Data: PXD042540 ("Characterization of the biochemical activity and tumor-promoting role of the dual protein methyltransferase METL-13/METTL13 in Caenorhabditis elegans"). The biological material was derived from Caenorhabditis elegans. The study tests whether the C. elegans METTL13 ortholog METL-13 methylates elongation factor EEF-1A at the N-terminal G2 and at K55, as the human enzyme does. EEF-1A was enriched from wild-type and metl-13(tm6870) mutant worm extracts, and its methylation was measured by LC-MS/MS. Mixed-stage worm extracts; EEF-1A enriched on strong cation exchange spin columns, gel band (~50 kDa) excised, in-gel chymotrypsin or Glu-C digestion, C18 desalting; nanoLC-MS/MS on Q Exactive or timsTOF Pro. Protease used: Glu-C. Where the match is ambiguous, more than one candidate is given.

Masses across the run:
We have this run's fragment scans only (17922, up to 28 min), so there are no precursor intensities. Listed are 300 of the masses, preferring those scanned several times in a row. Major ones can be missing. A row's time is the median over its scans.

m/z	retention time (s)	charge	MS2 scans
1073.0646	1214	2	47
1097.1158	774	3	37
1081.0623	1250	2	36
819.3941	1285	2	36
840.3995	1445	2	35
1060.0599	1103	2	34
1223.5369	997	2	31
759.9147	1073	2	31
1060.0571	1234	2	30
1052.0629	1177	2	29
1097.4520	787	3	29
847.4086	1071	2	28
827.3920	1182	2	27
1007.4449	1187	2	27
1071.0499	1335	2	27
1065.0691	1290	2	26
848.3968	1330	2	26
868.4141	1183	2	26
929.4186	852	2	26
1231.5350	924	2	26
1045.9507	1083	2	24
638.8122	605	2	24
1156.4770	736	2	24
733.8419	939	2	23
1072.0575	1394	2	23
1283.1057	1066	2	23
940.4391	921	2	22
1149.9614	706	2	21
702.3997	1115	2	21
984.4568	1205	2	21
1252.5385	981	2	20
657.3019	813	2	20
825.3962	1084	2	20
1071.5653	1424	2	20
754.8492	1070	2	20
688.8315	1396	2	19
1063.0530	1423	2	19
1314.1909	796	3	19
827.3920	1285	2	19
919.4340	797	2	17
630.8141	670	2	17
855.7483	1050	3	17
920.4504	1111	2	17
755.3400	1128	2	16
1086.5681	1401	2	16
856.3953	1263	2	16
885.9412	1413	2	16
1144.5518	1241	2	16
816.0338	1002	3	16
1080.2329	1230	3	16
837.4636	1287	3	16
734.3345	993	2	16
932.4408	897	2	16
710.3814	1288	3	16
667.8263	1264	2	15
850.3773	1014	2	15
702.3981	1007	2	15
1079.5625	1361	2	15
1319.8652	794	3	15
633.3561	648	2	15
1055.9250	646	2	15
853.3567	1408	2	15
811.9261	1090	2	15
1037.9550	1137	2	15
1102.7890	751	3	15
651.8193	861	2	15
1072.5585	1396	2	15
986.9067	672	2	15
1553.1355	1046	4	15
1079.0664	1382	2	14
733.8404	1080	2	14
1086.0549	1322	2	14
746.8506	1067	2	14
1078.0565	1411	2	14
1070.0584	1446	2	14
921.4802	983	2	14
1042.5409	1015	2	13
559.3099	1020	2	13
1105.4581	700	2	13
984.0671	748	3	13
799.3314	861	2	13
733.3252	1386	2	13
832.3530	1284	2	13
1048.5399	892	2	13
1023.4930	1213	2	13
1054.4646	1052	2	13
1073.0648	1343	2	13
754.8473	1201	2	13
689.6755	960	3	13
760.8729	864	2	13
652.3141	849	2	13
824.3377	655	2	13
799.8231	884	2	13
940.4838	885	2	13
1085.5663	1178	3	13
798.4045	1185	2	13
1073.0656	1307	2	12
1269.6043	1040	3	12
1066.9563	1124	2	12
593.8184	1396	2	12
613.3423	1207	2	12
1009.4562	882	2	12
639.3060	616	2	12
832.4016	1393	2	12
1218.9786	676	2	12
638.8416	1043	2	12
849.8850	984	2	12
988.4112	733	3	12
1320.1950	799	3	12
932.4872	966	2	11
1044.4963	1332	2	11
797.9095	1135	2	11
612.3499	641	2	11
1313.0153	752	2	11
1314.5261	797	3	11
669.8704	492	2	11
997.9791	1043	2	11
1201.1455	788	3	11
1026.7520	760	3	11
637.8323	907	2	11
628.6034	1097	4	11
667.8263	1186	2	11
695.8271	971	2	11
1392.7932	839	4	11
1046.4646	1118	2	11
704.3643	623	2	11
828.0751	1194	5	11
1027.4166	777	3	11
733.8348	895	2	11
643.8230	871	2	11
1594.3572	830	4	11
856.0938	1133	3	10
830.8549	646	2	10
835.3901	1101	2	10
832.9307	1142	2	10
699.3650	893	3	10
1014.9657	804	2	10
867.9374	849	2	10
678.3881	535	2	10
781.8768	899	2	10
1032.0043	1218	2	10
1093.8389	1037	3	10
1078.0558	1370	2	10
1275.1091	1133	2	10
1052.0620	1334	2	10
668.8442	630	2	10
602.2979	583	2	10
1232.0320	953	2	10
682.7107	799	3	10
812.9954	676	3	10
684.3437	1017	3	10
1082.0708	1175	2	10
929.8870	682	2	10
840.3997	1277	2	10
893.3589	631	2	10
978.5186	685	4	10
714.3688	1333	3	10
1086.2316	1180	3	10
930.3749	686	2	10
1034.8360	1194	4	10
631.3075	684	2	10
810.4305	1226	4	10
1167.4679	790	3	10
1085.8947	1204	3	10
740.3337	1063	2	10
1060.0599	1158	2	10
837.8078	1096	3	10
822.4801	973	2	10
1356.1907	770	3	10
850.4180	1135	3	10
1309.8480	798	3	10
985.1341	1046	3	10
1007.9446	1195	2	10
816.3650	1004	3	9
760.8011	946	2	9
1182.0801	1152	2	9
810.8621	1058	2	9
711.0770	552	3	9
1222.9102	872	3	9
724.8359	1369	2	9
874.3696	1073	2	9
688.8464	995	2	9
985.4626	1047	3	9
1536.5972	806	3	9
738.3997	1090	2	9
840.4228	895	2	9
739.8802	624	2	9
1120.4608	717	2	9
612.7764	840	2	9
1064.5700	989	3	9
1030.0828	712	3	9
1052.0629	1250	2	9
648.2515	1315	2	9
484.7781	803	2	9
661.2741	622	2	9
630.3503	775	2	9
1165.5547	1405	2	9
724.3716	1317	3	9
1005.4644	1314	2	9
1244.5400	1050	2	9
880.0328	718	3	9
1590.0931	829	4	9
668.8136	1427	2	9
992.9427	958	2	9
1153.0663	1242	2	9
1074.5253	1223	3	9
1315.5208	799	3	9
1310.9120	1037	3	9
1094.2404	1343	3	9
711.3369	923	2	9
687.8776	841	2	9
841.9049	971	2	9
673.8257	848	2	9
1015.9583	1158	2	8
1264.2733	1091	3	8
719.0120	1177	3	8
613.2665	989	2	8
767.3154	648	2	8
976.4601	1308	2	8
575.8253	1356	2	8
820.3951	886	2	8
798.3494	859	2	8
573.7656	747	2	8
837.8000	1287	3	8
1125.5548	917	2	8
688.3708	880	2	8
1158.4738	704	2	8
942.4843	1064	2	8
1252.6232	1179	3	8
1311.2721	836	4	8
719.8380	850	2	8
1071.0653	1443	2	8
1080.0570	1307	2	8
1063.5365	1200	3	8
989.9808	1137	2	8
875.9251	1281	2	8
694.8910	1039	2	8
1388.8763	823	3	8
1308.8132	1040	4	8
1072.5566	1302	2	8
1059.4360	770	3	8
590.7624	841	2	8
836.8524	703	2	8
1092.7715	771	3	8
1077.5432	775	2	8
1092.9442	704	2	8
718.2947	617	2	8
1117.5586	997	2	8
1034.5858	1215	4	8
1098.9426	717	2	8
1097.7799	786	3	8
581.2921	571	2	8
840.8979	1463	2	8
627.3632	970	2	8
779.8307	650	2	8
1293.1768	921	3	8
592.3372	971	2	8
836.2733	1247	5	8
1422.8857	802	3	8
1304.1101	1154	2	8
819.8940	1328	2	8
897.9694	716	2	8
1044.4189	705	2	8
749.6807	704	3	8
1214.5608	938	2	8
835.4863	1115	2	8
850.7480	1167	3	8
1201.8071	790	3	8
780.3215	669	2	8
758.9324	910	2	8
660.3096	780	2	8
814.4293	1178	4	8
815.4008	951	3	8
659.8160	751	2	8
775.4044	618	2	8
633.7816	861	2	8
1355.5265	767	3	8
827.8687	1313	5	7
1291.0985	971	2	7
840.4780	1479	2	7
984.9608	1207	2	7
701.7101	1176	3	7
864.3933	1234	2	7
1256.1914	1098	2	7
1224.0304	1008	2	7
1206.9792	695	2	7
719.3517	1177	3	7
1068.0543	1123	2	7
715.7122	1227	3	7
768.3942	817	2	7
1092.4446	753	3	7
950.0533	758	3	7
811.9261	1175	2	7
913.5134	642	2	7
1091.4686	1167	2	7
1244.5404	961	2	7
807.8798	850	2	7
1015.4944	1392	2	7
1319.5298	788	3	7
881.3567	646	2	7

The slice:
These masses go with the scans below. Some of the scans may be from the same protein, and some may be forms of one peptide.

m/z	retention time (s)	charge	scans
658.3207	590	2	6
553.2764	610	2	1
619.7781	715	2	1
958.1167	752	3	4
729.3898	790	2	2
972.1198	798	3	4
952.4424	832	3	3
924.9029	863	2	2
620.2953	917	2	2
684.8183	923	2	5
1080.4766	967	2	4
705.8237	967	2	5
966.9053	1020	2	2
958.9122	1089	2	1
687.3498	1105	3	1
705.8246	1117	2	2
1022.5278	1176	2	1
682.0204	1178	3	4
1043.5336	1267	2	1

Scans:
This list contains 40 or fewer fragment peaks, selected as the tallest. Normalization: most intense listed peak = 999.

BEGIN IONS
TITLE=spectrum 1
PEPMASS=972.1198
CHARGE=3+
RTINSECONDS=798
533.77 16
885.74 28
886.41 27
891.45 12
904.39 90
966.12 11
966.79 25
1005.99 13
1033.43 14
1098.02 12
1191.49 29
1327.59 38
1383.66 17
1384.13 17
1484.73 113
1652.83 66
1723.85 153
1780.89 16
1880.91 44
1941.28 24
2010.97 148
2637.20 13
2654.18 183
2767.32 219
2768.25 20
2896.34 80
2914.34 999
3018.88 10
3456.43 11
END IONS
Proposed sequence: [Acetyl]-QNVKEKPAESTETPAAGTEPSTDDGAIE
Match confidence: unlikely
From: HMG box domain-containing protein (swsn-3, Q9BL39), if the peptide is right
Fragment annotation:
m/z 533.77: b9 2+
m/z 904.39: y9
m/z 966.12: precursor-H2O 3+
m/z 1005.99: b19 2+
m/z 1033.43: y10
m/z 1098.02: b21 2+
m/z 1191.49: y12
m/z 1327.59: b26 2+
m/z 1383.66: b12
m/z 1384.13: b27 2+
m/z 1484.73: b13
m/z 1652.83: b15
m/z 1723.85: b16
m/z 1780.89: b17
m/z 2010.97: b19
m/z 2637.20: b26-NH3
m/z 2654.18: b26
m/z 2767.32: b27
m/z 2914.34: precursor

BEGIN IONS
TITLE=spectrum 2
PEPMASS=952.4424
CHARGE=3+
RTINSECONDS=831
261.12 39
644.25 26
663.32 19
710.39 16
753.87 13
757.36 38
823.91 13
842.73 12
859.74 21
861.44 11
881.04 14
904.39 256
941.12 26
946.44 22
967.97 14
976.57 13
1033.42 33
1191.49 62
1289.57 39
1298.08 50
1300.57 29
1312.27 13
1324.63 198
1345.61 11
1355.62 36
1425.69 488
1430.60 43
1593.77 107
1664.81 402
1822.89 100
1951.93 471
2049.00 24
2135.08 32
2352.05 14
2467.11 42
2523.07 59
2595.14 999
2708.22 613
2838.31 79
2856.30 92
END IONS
Proposed sequence: [Gln->pyro-Glu]-QNVKEKPAESTETPAAGTEPSTDDGAIE
Match confidence: probable
From: HMG box domain-containing protein (swsn-3, Q9BL39)
Fragment annotation:
m/z 710.39: b6
m/z 823.91: b16-H2O 2+
m/z 861.44: b8-NH3
m/z 904.39: y9
m/z 946.44: precursor-H2O 3+
m/z 967.97: b19-NH3 2+
m/z 1033.42: y10
m/z 1191.49: y12
m/z 1289.57: b26-NH3 2+
m/z 1298.08: b26 2+
m/z 1324.63: b12
m/z 1345.61: b27-H2O 2+
m/z 1425.69: b13
m/z 1430.60: y15
m/z 1593.77: b15
m/z 1664.81: b16
m/z 1822.89: b18
m/z 1951.93: b19
m/z 2049.00: b20
m/z 2352.05: b23
m/z 2467.11: b24
m/z 2595.14: b26
m/z 2708.22: b27

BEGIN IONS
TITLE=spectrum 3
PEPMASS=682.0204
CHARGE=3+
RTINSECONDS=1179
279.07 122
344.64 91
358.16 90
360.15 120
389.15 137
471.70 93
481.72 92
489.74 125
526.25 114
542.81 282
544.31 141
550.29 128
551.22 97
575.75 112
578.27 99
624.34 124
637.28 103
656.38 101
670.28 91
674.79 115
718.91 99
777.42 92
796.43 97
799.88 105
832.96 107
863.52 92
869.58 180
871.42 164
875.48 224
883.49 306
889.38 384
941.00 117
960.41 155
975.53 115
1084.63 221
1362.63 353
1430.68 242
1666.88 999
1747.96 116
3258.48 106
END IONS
Proposed sequence: TTATQNANSAPLLRNLVME
Match confidence: probable
From: HMG box domain-containing protein (swsn-3, Q9BL39)
Fragment annotation:
m/z 360.15: y3-H2O
m/z 542.81: y9 2+
m/z 777.42: b15 2+
m/z 883.49: b17 2+
m/z 889.38: b9
m/z 1084.63: y9
m/z 1666.88: b16
m/z 1747.96: b17-H2O

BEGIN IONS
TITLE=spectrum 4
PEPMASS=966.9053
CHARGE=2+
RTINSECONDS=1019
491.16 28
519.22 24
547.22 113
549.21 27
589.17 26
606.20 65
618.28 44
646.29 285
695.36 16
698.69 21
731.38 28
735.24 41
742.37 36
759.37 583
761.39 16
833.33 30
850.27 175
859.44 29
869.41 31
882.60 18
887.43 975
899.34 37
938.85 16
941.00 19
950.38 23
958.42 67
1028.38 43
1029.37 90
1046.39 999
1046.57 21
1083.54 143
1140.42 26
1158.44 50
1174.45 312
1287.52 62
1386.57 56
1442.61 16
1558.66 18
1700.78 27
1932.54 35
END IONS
Proposed sequence: M[Oxidation]DAGGVVIQPVDEDDGGNE
Match confidence: probable
From: HMG box domain-containing protein (swsn-3, Q9BL39)
Fragment annotation:
m/z 547.22: b6
m/z 589.17: y6-NH3
m/z 606.20: y6
m/z 646.29: b7
m/z 731.38: a8
m/z 735.24: y7
m/z 759.37: b8
m/z 850.27: y8
m/z 869.41: b9-H2O
m/z 887.43: b9
m/z 1028.38: y10-H2O
m/z 1029.37: y10-NH3
m/z 1046.39: y10
m/z 1083.54: b11
m/z 1174.45: y11

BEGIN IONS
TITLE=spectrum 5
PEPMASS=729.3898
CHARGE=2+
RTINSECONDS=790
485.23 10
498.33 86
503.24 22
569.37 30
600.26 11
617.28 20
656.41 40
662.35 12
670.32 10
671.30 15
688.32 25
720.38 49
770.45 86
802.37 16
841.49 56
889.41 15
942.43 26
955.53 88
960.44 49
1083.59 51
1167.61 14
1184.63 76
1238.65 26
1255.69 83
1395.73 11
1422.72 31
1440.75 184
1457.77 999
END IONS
Proposed sequence: TTATQNANSAPLLR
Match confidence: confident
From: HMG box domain-containing protein (swsn-3, Q9BL39)
Fragment annotation:
m/z 485.23: b5-H2O
m/z 503.24: b5
m/z 569.37: y5
m/z 600.26: b6-NH3
m/z 617.28: b6
m/z 656.41: y6
m/z 670.32: b7-H2O
m/z 671.30: b7-NH3
m/z 688.32: b7
m/z 720.38: precursor-H2O 2+
m/z 770.45: y7
m/z 802.37: b8
m/z 841.49: y8
m/z 889.41: b9
m/z 942.43: b10-H2O
m/z 955.53: y9
m/z 960.44: b10
m/z 1083.59: y10
m/z 1167.61: y11-NH3
m/z 1184.63: y11
m/z 1238.65: y12-NH3
m/z 1255.69: y12
m/z 1457.77: precursor

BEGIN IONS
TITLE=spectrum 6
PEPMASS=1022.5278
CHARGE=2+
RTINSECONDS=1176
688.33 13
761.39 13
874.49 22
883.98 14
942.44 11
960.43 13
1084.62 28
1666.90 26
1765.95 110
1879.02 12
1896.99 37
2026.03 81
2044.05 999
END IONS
Proposed sequence: TTATQNANSAPLLRNLVME
Match confidence: probable
From: HMG box domain-containing protein (swsn-3, Q9BL39)
Fragment annotation:
m/z 688.33: b7
m/z 761.39: y6
m/z 874.49: y7
m/z 942.44: b10-H2O
m/z 960.43: b10
m/z 1084.62: y9
m/z 1666.90: b16
m/z 1765.95: b17
m/z 1879.02: b18-H2O
m/z 1896.99: b18
m/z 2044.05: precursor

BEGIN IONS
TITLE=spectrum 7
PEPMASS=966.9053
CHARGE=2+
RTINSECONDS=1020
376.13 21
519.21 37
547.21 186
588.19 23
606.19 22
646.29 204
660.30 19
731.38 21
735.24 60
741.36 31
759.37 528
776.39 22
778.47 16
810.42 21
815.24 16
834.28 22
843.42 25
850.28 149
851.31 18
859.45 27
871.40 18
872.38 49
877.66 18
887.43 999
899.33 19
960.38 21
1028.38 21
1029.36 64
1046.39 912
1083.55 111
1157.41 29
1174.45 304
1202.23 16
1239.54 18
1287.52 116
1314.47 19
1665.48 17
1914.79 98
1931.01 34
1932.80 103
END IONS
The same precursor as scan 4 and at about the same time. Recurring here: that scan's b8, b9, b11, y6, y7, y8, y10 and y11.
Proposed sequence: M[Oxidation]DAGGVVIQPVDEDDGGNE
Match confidence: probable
From: HMG box domain-containing protein (swsn-3, Q9BL39)
Fragment annotation:
m/z 547.21: b6
m/z 588.19: y6-H2O
m/z 606.19: y6
m/z 646.29: b7
m/z 731.38: a8
m/z 735.24: y7
m/z 741.36: b8-H2O
m/z 759.37: b8
m/z 850.28: y8
m/z 887.43: b9
m/z 1028.38: y10-H2O
m/z 1029.36: y10-NH3
m/z 1046.39: y10
m/z 1083.55: b11
m/z 1157.41: y11-NH3
m/z 1174.45: y11
m/z 1287.52: y12
m/z 1932.80: precursor

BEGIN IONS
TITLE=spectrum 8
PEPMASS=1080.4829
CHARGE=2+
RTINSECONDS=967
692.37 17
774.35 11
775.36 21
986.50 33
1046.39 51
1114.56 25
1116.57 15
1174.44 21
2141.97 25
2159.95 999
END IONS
Compared with scan 4, the neutral mass is about 227.16 Da heavier. Shared peaks include scan 4's y10 and y11. Moved by the same mass: scan 4's b8 to 986.50 (b10 here).
Proposed sequence: SRMDAGGVVIQPVDEDDGGNE
Match confidence: possible
From: HMG box domain-containing protein (swsn-3, Q9BL39), if the peptide is right
Fragment annotation:
m/z 774.35: b8
m/z 986.50: b10
m/z 1046.39: y10
m/z 1114.56: b11
m/z 1174.44: y11
m/z 2159.95: precursor

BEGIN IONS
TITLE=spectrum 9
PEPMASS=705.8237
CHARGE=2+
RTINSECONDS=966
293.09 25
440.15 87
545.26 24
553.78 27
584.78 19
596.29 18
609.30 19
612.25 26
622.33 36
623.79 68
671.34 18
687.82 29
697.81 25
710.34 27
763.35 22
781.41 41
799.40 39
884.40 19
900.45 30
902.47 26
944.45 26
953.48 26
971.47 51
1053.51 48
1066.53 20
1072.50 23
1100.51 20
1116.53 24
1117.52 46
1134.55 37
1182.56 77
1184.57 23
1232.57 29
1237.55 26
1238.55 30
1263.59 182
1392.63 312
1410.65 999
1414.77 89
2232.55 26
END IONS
Proposed sequence: [Acetyl]-WEEKLATAYEE
Match confidence: probable
From: HMG box domain-containing protein (swsn-3, Q9BL39)
Fragment annotation:
m/z 612.25: y5
m/z 623.79: b10-NH3 2+
m/z 710.34: b5-H2O
m/z 799.40: b6
m/z 900.45: b7
m/z 953.48: b8-H2O
m/z 971.47: b8
m/z 1053.51: y9
m/z 1116.53: b9-H2O
m/z 1117.52: b9-NH3
m/z 1134.55: b9
m/z 1182.56: y10
m/z 1263.59: b10
m/z 1410.65: precursor

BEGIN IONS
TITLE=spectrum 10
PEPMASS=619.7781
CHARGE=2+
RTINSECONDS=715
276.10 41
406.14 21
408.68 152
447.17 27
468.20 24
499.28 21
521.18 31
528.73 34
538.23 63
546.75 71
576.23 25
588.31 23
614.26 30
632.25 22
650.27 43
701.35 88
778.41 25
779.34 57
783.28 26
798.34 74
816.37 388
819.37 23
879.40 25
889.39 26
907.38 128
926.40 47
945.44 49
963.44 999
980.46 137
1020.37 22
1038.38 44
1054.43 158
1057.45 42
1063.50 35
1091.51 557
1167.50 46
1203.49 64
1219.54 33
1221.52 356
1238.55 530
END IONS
Proposed sequence: AIEKGSDDFQE
Match confidence: confident
From: HMG box domain-containing protein (swsn-3, Q9BL39)
Fragment annotation:
m/z 521.18: y4-NH3
m/z 701.35: b7
m/z 816.37: b8
m/z 907.38: y8-H2O
m/z 945.44: b9-H2O
m/z 963.44: b9
m/z 1054.43: y9
m/z 1091.51: b10
m/z 1167.50: y10
m/z 1238.55: precursor

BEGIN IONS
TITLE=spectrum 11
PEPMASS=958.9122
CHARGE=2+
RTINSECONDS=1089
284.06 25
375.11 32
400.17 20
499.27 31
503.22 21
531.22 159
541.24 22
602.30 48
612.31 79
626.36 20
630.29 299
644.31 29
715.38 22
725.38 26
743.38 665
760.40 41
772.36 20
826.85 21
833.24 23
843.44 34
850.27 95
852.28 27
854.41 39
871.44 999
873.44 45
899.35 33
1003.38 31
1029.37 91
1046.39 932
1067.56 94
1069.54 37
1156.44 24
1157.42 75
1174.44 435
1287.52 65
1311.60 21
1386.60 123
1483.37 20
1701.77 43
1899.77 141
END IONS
Relative to scan 4, this peptide measures about 15.99 Da lighter. Shared peaks include scan 4's y8, y10 and y11. Shifted by that mass: scan 4's b7 to 630.29, b8 to 743.38, b9 to 871.44, b11 to 1067.56.
Proposed sequence: MDAGGVVIQPVDEDDGGNE
Match confidence: probable
From: HMG box domain-containing protein (swsn-3, Q9BL39)
Fragment annotation:
m/z 531.22: b6
m/z 602.30: a7
m/z 630.29: b7
m/z 715.38: a8
m/z 743.38: b8
m/z 833.24: y8-NH3
m/z 843.44: a9
m/z 850.27: y8
m/z 854.41: b9-NH3
m/z 871.44: b9
m/z 1029.37: y10-NH3
m/z 1046.39: y10
m/z 1067.56: b11
m/z 1156.44: y11-H2O
m/z 1157.42: y11-NH3
m/z 1174.44: y11
m/z 1287.52: y12
m/z 1311.60: b13
m/z 1386.60: y13

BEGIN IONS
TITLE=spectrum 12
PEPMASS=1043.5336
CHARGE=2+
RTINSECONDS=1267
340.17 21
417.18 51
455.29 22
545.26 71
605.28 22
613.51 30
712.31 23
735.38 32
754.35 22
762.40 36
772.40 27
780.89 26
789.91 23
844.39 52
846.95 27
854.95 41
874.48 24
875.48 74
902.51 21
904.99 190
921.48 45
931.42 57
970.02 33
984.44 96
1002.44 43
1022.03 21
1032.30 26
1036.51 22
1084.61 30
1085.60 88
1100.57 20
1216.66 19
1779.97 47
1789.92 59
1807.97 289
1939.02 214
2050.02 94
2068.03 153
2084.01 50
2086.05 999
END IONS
Against scan 6, this peptide measures about 42.01 Da heavier. Recurring here: that scan's y7 and y9. Moved by the same mass: scan 6's b10 to 1002.44, b17 to 1807.97, b18 to 1939.02.
Proposed sequence: [Acetyl]-TTATQNANSAPLLRNLVME
Match confidence: likely
From: HMG box domain-containing protein (swsn-3, Q9BL39), if the peptide is right
Fragment annotation:
m/z 545.26: b5
m/z 605.28: y5
m/z 762.40: y14-H2O 2+
m/z 789.91: b15-NH3 2+
m/z 844.39: b8
m/z 854.95: b16 2+
m/z 874.48: y7
m/z 921.48: y17 2+
m/z 931.42: b9
m/z 970.02: b18 2+
m/z 984.44: b10-H2O
m/z 1002.44: b10
m/z 1084.61: y9
m/z 1779.97: a17
m/z 1807.97: b17
m/z 1939.02: b18
m/z 2086.05: precursor

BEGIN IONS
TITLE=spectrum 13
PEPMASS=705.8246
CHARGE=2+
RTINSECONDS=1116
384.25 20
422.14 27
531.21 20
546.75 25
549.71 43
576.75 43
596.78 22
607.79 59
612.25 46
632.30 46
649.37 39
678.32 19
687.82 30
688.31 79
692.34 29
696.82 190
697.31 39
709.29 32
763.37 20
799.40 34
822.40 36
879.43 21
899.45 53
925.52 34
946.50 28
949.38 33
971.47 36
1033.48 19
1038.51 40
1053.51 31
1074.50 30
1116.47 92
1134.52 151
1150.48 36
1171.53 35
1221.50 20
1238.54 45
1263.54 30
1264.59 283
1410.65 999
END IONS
The same precursor as scan 9, but 2 min later. The peaks in common include scan 9's b6, b8, b9, y5 and y9.
Proposed sequence: [Acetyl]-WEEKLATAYEE
Match confidence: likely
From: HMG box domain-containing protein (swsn-3, Q9BL39), if the peptide is right
Fragment annotation:
m/z 612.25: y5
m/z 632.30: b10 2+
m/z 696.82: precursor-H2O 2+
m/z 697.31: precursor-NH3 2+
m/z 799.40: b6
m/z 971.47: b8
m/z 1053.51: y9
m/z 1134.52: b9
m/z 1410.65: precursor

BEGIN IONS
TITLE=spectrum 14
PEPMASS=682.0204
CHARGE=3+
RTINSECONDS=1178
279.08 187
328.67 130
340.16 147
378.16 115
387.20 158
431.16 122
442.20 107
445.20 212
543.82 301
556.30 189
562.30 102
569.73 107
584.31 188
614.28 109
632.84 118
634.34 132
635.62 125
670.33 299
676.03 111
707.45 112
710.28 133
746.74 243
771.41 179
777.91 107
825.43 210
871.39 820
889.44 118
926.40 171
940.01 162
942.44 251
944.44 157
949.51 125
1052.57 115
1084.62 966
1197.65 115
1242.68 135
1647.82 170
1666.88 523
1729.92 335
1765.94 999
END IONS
Same neutral mass as scan 6, at another charge and at about the same time. Recurring here: that scan's b16, b17 and y9.
Proposed sequence: TTATQNANSAPLLRNLVME
Match confidence: probable
From: HMG box domain-containing protein (swsn-3, Q9BL39)
Fragment annotation:
m/z 707.45: int PLLRNL
m/z 771.41: y14 2+
m/z 825.43: b16-NH3 2+
m/z 871.39: b9-H2O
m/z 940.01: b18-H2O 2+
m/z 942.44: b10-H2O
m/z 1084.62: y9
m/z 1242.68: y11
m/z 1666.88: b16
m/z 1765.94: b17

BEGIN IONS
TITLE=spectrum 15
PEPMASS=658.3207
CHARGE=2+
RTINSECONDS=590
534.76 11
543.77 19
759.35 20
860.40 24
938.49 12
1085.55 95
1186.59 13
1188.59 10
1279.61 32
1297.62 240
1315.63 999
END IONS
Proposed sequence: ETPKTPEQEKE
Match confidence: probable
From: HMG box domain-containing protein (swsn-3, Q9BL39)
Fragment annotation:
m/z 534.76: y9-NH3 2+
m/z 759.35: y6
m/z 860.40: y7
m/z 1085.55: y9
m/z 1186.59: y10
m/z 1315.63: precursor

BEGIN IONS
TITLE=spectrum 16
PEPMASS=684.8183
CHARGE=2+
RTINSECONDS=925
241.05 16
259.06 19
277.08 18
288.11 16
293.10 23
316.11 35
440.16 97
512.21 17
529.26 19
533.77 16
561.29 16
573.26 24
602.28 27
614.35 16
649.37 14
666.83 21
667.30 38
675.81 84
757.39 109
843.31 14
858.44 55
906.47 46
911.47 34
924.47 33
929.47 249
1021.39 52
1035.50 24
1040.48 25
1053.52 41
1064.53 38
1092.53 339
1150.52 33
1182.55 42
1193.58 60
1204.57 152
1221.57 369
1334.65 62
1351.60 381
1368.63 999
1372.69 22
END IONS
Against scan 9, the neutral mass is about 42.01 Da lighter. Recurring here: that scan's y9 and y10. Moved by the same mass: that scan's b6 to 757.39, b7 to 858.44, b8 to 929.47, b9 to 1092.53, b10 to 1221.57.
Proposed sequence: WEEKLATAYEE
Match confidence: confident
From: HMG box domain-containing protein (swsn-3, Q9BL39)
Fragment annotation:
m/z 440.16: y3
m/z 573.26: b4
m/z 602.28: b10-H2O 2+
m/z 675.81: precursor-H2O 2+
m/z 757.39: b6
m/z 858.44: b7
m/z 906.47: y8-H2O
m/z 911.47: b8-H2O
m/z 924.47: y8
m/z 929.47: b8
m/z 1035.50: y9-H2O
m/z 1053.52: y9
m/z 1064.53: a9
m/z 1092.53: b9
m/z 1182.55: y10
m/z 1193.58: a10
m/z 1204.57: b10-NH3
m/z 1221.57: b10
m/z 1368.63: precursor

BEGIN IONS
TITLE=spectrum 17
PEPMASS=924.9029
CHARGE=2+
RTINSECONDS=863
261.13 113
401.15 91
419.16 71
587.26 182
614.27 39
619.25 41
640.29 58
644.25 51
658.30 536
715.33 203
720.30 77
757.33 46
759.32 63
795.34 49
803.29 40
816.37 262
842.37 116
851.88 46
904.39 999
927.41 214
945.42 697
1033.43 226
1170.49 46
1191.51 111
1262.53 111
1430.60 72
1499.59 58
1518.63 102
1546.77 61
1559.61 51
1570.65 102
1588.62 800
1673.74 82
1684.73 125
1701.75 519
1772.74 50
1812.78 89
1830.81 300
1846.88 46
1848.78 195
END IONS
Compared with scan 2, the neutral mass is about 1006.51 Da lighter. Shared peaks include that scan's y9, y10, y12 and y15. Shifted by that mass: that scan's b15 to 587.26 (b6 here), b16 to 658.30 (b7 here), b18 to 816.37 (b9 here), b19 to 945.42 (b10 here).
Proposed sequence: STETPAAGTEPSTDDGAIE
Match confidence: confident
From: HMG box domain-containing protein (swsn-3, Q9BL39)
Fragment annotation:
m/z 587.26: b6
m/z 619.25: y6
m/z 640.29: b7-H2O
m/z 658.30: b7
m/z 715.33: b8
m/z 720.30: y7
m/z 816.37: b9
m/z 904.39: y9
m/z 927.41: b10-H2O
m/z 945.42: b10
m/z 1033.43: y10
m/z 1191.51: y12
m/z 1262.53: y13
m/z 1430.60: y15
m/z 1499.59: b16-H2O
m/z 1570.65: b17-H2O
m/z 1673.74: a18
m/z 1701.75: b18

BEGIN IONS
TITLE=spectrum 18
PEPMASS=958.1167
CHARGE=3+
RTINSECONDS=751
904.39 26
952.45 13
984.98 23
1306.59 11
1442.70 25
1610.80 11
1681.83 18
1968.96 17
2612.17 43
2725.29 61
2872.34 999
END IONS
Compared with scan 2, the neutral mass is about 17.02 Da heavier. The peaks in common include scan 2's y9. Moved by the same mass: scan 2's b13 to 1442.70, b15 to 1610.80, b16 to 1681.83, b19 to 1968.96, b26 to 2612.17.
Proposed sequence: QNVKEKPAESTETPAAGTEPSTDDGAIE
Match confidence: possible
From: HMG box domain-containing protein (swsn-3, Q9BL39), if the peptide is right
Fragment annotation:
m/z 904.39: y9
m/z 952.45: precursor-NH3 3+
m/z 984.98: b19 2+
m/z 1306.59: b26 2+
m/z 1442.70: b13
m/z 1610.80: b15
m/z 1681.83: b16
m/z 1968.96: b19
m/z 2612.17: b26
m/z 2725.29: b27
m/z 2872.34: precursor

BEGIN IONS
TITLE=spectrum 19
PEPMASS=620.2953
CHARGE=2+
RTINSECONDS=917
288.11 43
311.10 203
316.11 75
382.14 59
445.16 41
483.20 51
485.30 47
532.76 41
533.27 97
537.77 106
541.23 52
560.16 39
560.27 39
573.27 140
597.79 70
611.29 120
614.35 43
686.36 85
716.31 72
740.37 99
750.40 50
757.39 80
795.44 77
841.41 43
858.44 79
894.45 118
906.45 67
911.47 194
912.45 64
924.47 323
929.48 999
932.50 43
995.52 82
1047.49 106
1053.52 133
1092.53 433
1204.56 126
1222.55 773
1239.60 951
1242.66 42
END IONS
Relative to scan 16, this peptide measures about 129.05 Da lighter. Recurring here: that scan's b4, b6, b7, b8 and b9. Shifted by that mass: that scan's y8 to 795.44 (y7 here), y9 to 924.47 (y8 here), y10 to 1053.52 (y9 here).
Proposed sequence: WEEKLATAYE
Match confidence: confident
From: HMG box domain-containing protein (swsn-3, Q9BL39)
Fragment annotation:
m/z 483.20: y4
m/z 537.77: b9-H2O 2+
m/z 573.27: b4
m/z 611.29: precursor-H2O 2+
m/z 686.36: b5
m/z 740.37: b6-NH3
m/z 757.39: b6
m/z 795.44: y7
m/z 841.41: b7-NH3
m/z 858.44: b7
m/z 906.45: y8-H2O
m/z 911.47: b8-H2O
m/z 912.45: b8-NH3
m/z 924.47: y8
m/z 929.48: b8
m/z 1053.52: y9
m/z 1092.53: b9
m/z 1239.60: precursor

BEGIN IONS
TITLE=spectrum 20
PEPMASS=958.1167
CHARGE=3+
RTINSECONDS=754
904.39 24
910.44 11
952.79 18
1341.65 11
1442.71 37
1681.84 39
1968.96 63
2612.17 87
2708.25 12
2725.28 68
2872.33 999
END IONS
Relative to scan 2, this peptide measures about 17.02 Da heavier. Shared peaks include that scan's y9. Moved by the same mass: that scan's b12 to 1341.65, b13 to 1442.71, b16 to 1681.84, b19 to 1968.96, b26 to 2612.17.
Proposed sequence: QNVKEKPAESTETPAAGTEPSTDDGAIE
Match confidence: possible
From: HMG box domain-containing protein (swsn-3, Q9BL39), if the peptide is right
Fragment annotation:
m/z 904.39: y9
m/z 1341.65: b12
m/z 1442.71: b13
m/z 1681.84: b16
m/z 1968.96: b19
m/z 2612.17: b26
m/z 2708.25: b27-NH3
m/z 2725.28: b27
m/z 2872.33: precursor

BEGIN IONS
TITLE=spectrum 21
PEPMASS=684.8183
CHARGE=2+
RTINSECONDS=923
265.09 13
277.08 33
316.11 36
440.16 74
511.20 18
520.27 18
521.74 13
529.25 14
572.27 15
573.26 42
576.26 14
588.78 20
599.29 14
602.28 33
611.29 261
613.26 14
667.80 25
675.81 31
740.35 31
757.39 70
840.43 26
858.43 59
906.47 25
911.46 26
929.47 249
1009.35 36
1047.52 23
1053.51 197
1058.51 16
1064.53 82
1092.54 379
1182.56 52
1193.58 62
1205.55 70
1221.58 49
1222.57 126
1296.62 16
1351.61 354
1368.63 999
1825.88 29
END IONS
The same precursor as scan 16 and at about the same time. Shared peaks include scan 16's b4, b6, b7, b8, b9, b10, y9 and y10.
Proposed sequence: WEEKLATAYEE
Match confidence: confident
From: HMG box domain-containing protein (swsn-3, Q9BL39)
Fragment annotation:
m/z 511.20: y4
m/z 573.26: b4
m/z 602.28: b10-H2O 2+
m/z 611.29: b10 2+
m/z 675.81: precursor-H2O 2+
m/z 740.35: b6-NH3
m/z 757.39: b6
m/z 840.43: b7-H2O
m/z 858.43: b7
m/z 906.47: y8-H2O
m/z 911.46: b8-H2O
m/z 929.47: b8
m/z 1053.51: y9
m/z 1064.53: a9
m/z 1092.54: b9
m/z 1182.56: y10
m/z 1193.58: a10
m/z 1221.58: b10
m/z 1368.63: precursor

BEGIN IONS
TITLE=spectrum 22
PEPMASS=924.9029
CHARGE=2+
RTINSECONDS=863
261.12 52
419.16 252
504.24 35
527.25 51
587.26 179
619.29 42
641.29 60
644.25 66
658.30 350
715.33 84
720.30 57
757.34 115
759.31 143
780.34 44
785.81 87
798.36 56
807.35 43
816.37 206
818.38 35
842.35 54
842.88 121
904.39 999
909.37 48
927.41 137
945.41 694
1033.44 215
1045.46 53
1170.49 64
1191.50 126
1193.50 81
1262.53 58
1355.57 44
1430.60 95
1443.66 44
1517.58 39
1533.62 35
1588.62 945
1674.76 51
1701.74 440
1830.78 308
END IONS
Same precursor as scan 17 and at about the same time. Shared peaks include that scan's b10, b18, y7, y9, y10, y12, y13 and y15.
Proposed sequence: STETPAAGTEPSTDDGAIE
Match confidence: confident
From: HMG box domain-containing protein (swsn-3, Q9BL39)
Fragment annotation:
m/z 504.24: y5
m/z 527.25: int PAAGTE
m/z 587.26: b6
m/z 658.30: b7
m/z 715.33: b8
m/z 720.30: y7
m/z 798.36: b9-H2O
m/z 816.37: b9
m/z 904.39: y9
m/z 927.41: b10-H2O
m/z 945.41: b10
m/z 1033.44: y10
m/z 1191.50: y12
m/z 1262.53: y13
m/z 1430.60: y15
m/z 1701.74: b18

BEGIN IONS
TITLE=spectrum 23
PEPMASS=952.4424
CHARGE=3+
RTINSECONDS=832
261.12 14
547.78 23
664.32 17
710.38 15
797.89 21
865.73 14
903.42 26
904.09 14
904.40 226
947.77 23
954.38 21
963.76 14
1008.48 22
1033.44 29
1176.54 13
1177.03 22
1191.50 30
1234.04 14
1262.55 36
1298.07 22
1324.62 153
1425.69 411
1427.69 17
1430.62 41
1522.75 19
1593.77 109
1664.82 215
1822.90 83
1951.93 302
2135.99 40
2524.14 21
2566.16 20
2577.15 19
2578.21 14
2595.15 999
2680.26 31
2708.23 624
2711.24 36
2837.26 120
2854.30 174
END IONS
The same precursor as scan 2 and at about the same time. Shared peaks include that scan's b19, b26, b26 2+, b27, y9, y10, y12 and y15.
Proposed sequence: [Gln->pyro-Glu]-QNVKEKPAESTETPAAGTEPSTDDGAIE
Match confidence: confident
From: HMG box domain-containing protein (swsn-3, Q9BL39)
Fragment annotation:
m/z 547.78: b10 2+
m/z 710.38: b6
m/z 903.42: b18-NH3 2+
m/z 904.40: y9
m/z 1033.44: y10
m/z 1176.54: b23 2+
m/z 1177.03: b23 2+ isotope
m/z 1191.50: y12
m/z 1234.04: b24 2+
m/z 1262.55: y13
m/z 1298.07: b26 2+
m/z 1324.62: b12
m/z 1425.69: b13
m/z 1430.62: y15
m/z 1522.75: b14
m/z 1593.77: b15
m/z 1664.82: b16
m/z 1822.90: b18
m/z 1951.93: b19
m/z 2135.99: b21
m/z 2524.14: b25
m/z 2577.15: b26-H2O
m/z 2595.15: b26
m/z 2680.26: a27
m/z 2708.23: b27

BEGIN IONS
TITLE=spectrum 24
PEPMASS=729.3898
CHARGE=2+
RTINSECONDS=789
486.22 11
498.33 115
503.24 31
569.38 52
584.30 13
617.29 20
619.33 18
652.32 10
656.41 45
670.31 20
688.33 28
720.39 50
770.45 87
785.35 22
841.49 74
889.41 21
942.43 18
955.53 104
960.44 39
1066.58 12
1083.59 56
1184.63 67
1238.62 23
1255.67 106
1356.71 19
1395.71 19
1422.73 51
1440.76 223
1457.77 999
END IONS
Same precursor as scan 5 and at about the same time. The peaks in common include that scan's y5, y6, y7, y8, y9, y10, y11 and y12.
Proposed sequence: TTATQNANSAPLLR
Match confidence: confident
From: HMG box domain-containing protein (swsn-3, Q9BL39)
Fragment annotation:
m/z 486.22: b5-NH3
m/z 498.33: y4
m/z 503.24: b5
m/z 569.38: y5
m/z 584.30: y11-NH3 2+
m/z 617.29: b6
m/z 619.33: y12-H2O 2+
m/z 656.41: y6
m/z 670.31: b7-H2O
m/z 688.33: b7
m/z 720.39: precursor-H2O 2+
m/z 770.45: y7
m/z 785.35: b8-NH3
m/z 841.49: y8
m/z 889.41: b9
m/z 942.43: b10-H2O
m/z 955.53: y9
m/z 960.44: b10
m/z 1066.58: y10-NH3
m/z 1083.59: y10
m/z 1184.63: y11
m/z 1255.67: y12
m/z 1356.71: y13
m/z 1457.77: precursor

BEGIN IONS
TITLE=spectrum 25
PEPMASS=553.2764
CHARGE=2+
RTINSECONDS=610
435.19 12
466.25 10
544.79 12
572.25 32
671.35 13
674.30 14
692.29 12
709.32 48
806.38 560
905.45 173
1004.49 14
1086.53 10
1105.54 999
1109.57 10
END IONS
Proposed sequence: TVVPHHRME
Match confidence: confident
From: HMG box domain-containing protein (swsn-3, Q9BL39)
Fragment annotation:
m/z 572.25: y4
m/z 671.35: b6
m/z 692.29: y5-NH3
m/z 709.32: y5
m/z 806.38: y6
m/z 905.45: y7
m/z 1004.49: y8

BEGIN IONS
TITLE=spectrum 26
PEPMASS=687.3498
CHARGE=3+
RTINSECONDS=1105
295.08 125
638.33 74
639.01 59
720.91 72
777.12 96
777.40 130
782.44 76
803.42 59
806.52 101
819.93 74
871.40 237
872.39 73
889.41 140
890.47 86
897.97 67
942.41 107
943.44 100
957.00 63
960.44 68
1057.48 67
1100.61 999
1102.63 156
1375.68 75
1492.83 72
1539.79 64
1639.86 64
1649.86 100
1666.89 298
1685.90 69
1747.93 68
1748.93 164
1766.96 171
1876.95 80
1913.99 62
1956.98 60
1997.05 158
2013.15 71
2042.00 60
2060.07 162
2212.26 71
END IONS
Against scan 6, this peptide measures about 15.99 Da heavier. Recurring here: that scan's b10 and b16. Shifted by that mass: scan 6's y7 to 890.47, y9 to 1100.61.
Proposed sequence: TTATQNANSAPLLRNLVM[Oxidation]E
Match confidence: probable
From: HMG box domain-containing protein (swsn-3, Q9BL39)
Fragment annotation:
m/z 777.40: y6
m/z 871.40: b9-H2O
m/z 889.41: b9
m/z 890.47: y7
m/z 942.41: b10-H2O
m/z 957.00: b18 2+
m/z 960.44: b10
m/z 1057.48: b11
m/z 1100.61: y9
m/z 1539.79: y14-H2O
m/z 1649.86: b16-NH3
m/z 1666.89: b16
m/z 1747.93: b17-H2O
m/z 1748.93: b17-NH3

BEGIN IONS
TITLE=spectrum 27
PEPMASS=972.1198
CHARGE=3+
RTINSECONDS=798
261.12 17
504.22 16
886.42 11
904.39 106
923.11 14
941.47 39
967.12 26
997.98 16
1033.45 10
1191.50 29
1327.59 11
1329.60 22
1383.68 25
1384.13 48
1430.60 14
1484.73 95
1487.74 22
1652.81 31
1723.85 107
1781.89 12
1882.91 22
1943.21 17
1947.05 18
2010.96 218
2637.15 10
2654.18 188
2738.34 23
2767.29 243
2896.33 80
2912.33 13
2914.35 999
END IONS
Proposed sequence: [Acetyl]-QNVKEKPAESTETPAAGTEPSTDDGAIE
Match confidence: unlikely
From: HMG box domain-containing protein (swsn-3, Q9BL39), if the peptide is right
Fragment annotation:
m/z 904.39: y9
m/z 941.47: b18 2+
m/z 1191.50: y12
m/z 1383.68: b12
m/z 1484.73: b13
m/z 1652.81: b15
m/z 1723.85: b16
m/z 2010.96: b19
m/z 2767.29: b27
m/z 2914.35: precursor

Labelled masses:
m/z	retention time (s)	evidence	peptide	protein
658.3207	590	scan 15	ETPKTPEQEKE	swsn-3
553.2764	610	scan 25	TVVPHHRME	swsn-3
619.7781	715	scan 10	AIEKGSDDFQE	swsn-3
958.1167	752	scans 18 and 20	QNVKEKPAESTETPAAGTEPSTDDGAIE (uncertain)	swsn-3, if the peptide is right
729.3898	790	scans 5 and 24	TTATQNANSAPLLR	swsn-3
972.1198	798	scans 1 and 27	[Acetyl]-QNVKEKPAESTETPAAGTEPSTDDGAIE (only a guess)	swsn-3, if the peptide is right
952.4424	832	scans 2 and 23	[Gln->pyro-Glu]-QNVKEKPAESTETPAAGTEPSTDDGAIE	swsn-3
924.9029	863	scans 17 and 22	STETPAAGTEPSTDDGAIE	swsn-3
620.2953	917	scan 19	WEEKLATAYE	swsn-3
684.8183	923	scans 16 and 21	WEEKLATAYEE	swsn-3
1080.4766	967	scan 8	SRMDAGGVVIQPVDEDDGGNE (uncertain)	swsn-3, if the peptide is right
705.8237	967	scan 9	[Acetyl]-WEEKLATAYEE	swsn-3
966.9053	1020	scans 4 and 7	M[Oxidation]DAGGVVIQPVDEDDGGNE	swsn-3
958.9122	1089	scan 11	MDAGGVVIQPVDEDDGGNE	swsn-3
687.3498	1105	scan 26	TTATQNANSAPLLRNLVM[Oxidation]E	swsn-3
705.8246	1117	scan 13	[Acetyl]-WEEKLATAYEE (uncertain)	swsn-3, if the peptide is right
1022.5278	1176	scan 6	TTATQNANSAPLLRNLVME	swsn-3
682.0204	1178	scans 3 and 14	TTATQNANSAPLLRNLVME	swsn-3
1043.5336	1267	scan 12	[Acetyl]-TTATQNANSAPLLRNLVME (uncertain)	swsn-3, if the peptide is right

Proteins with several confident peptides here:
- Scans 2, 3, 4, 5, 6, 7, 9, 10, 11, 14, 15, 16, 17, 19, 21, 22, 23, 24, 25 and 26: 10 peptides of HMG box domain-containing protein (swsn-3, Q9BL39). These scans cover residues 119-137, 169-177, 210-220, 244-254 and 261-318 of its 338 residues. Scans 1, 8, 12, 13, 18, 20 and 27 may belong here too.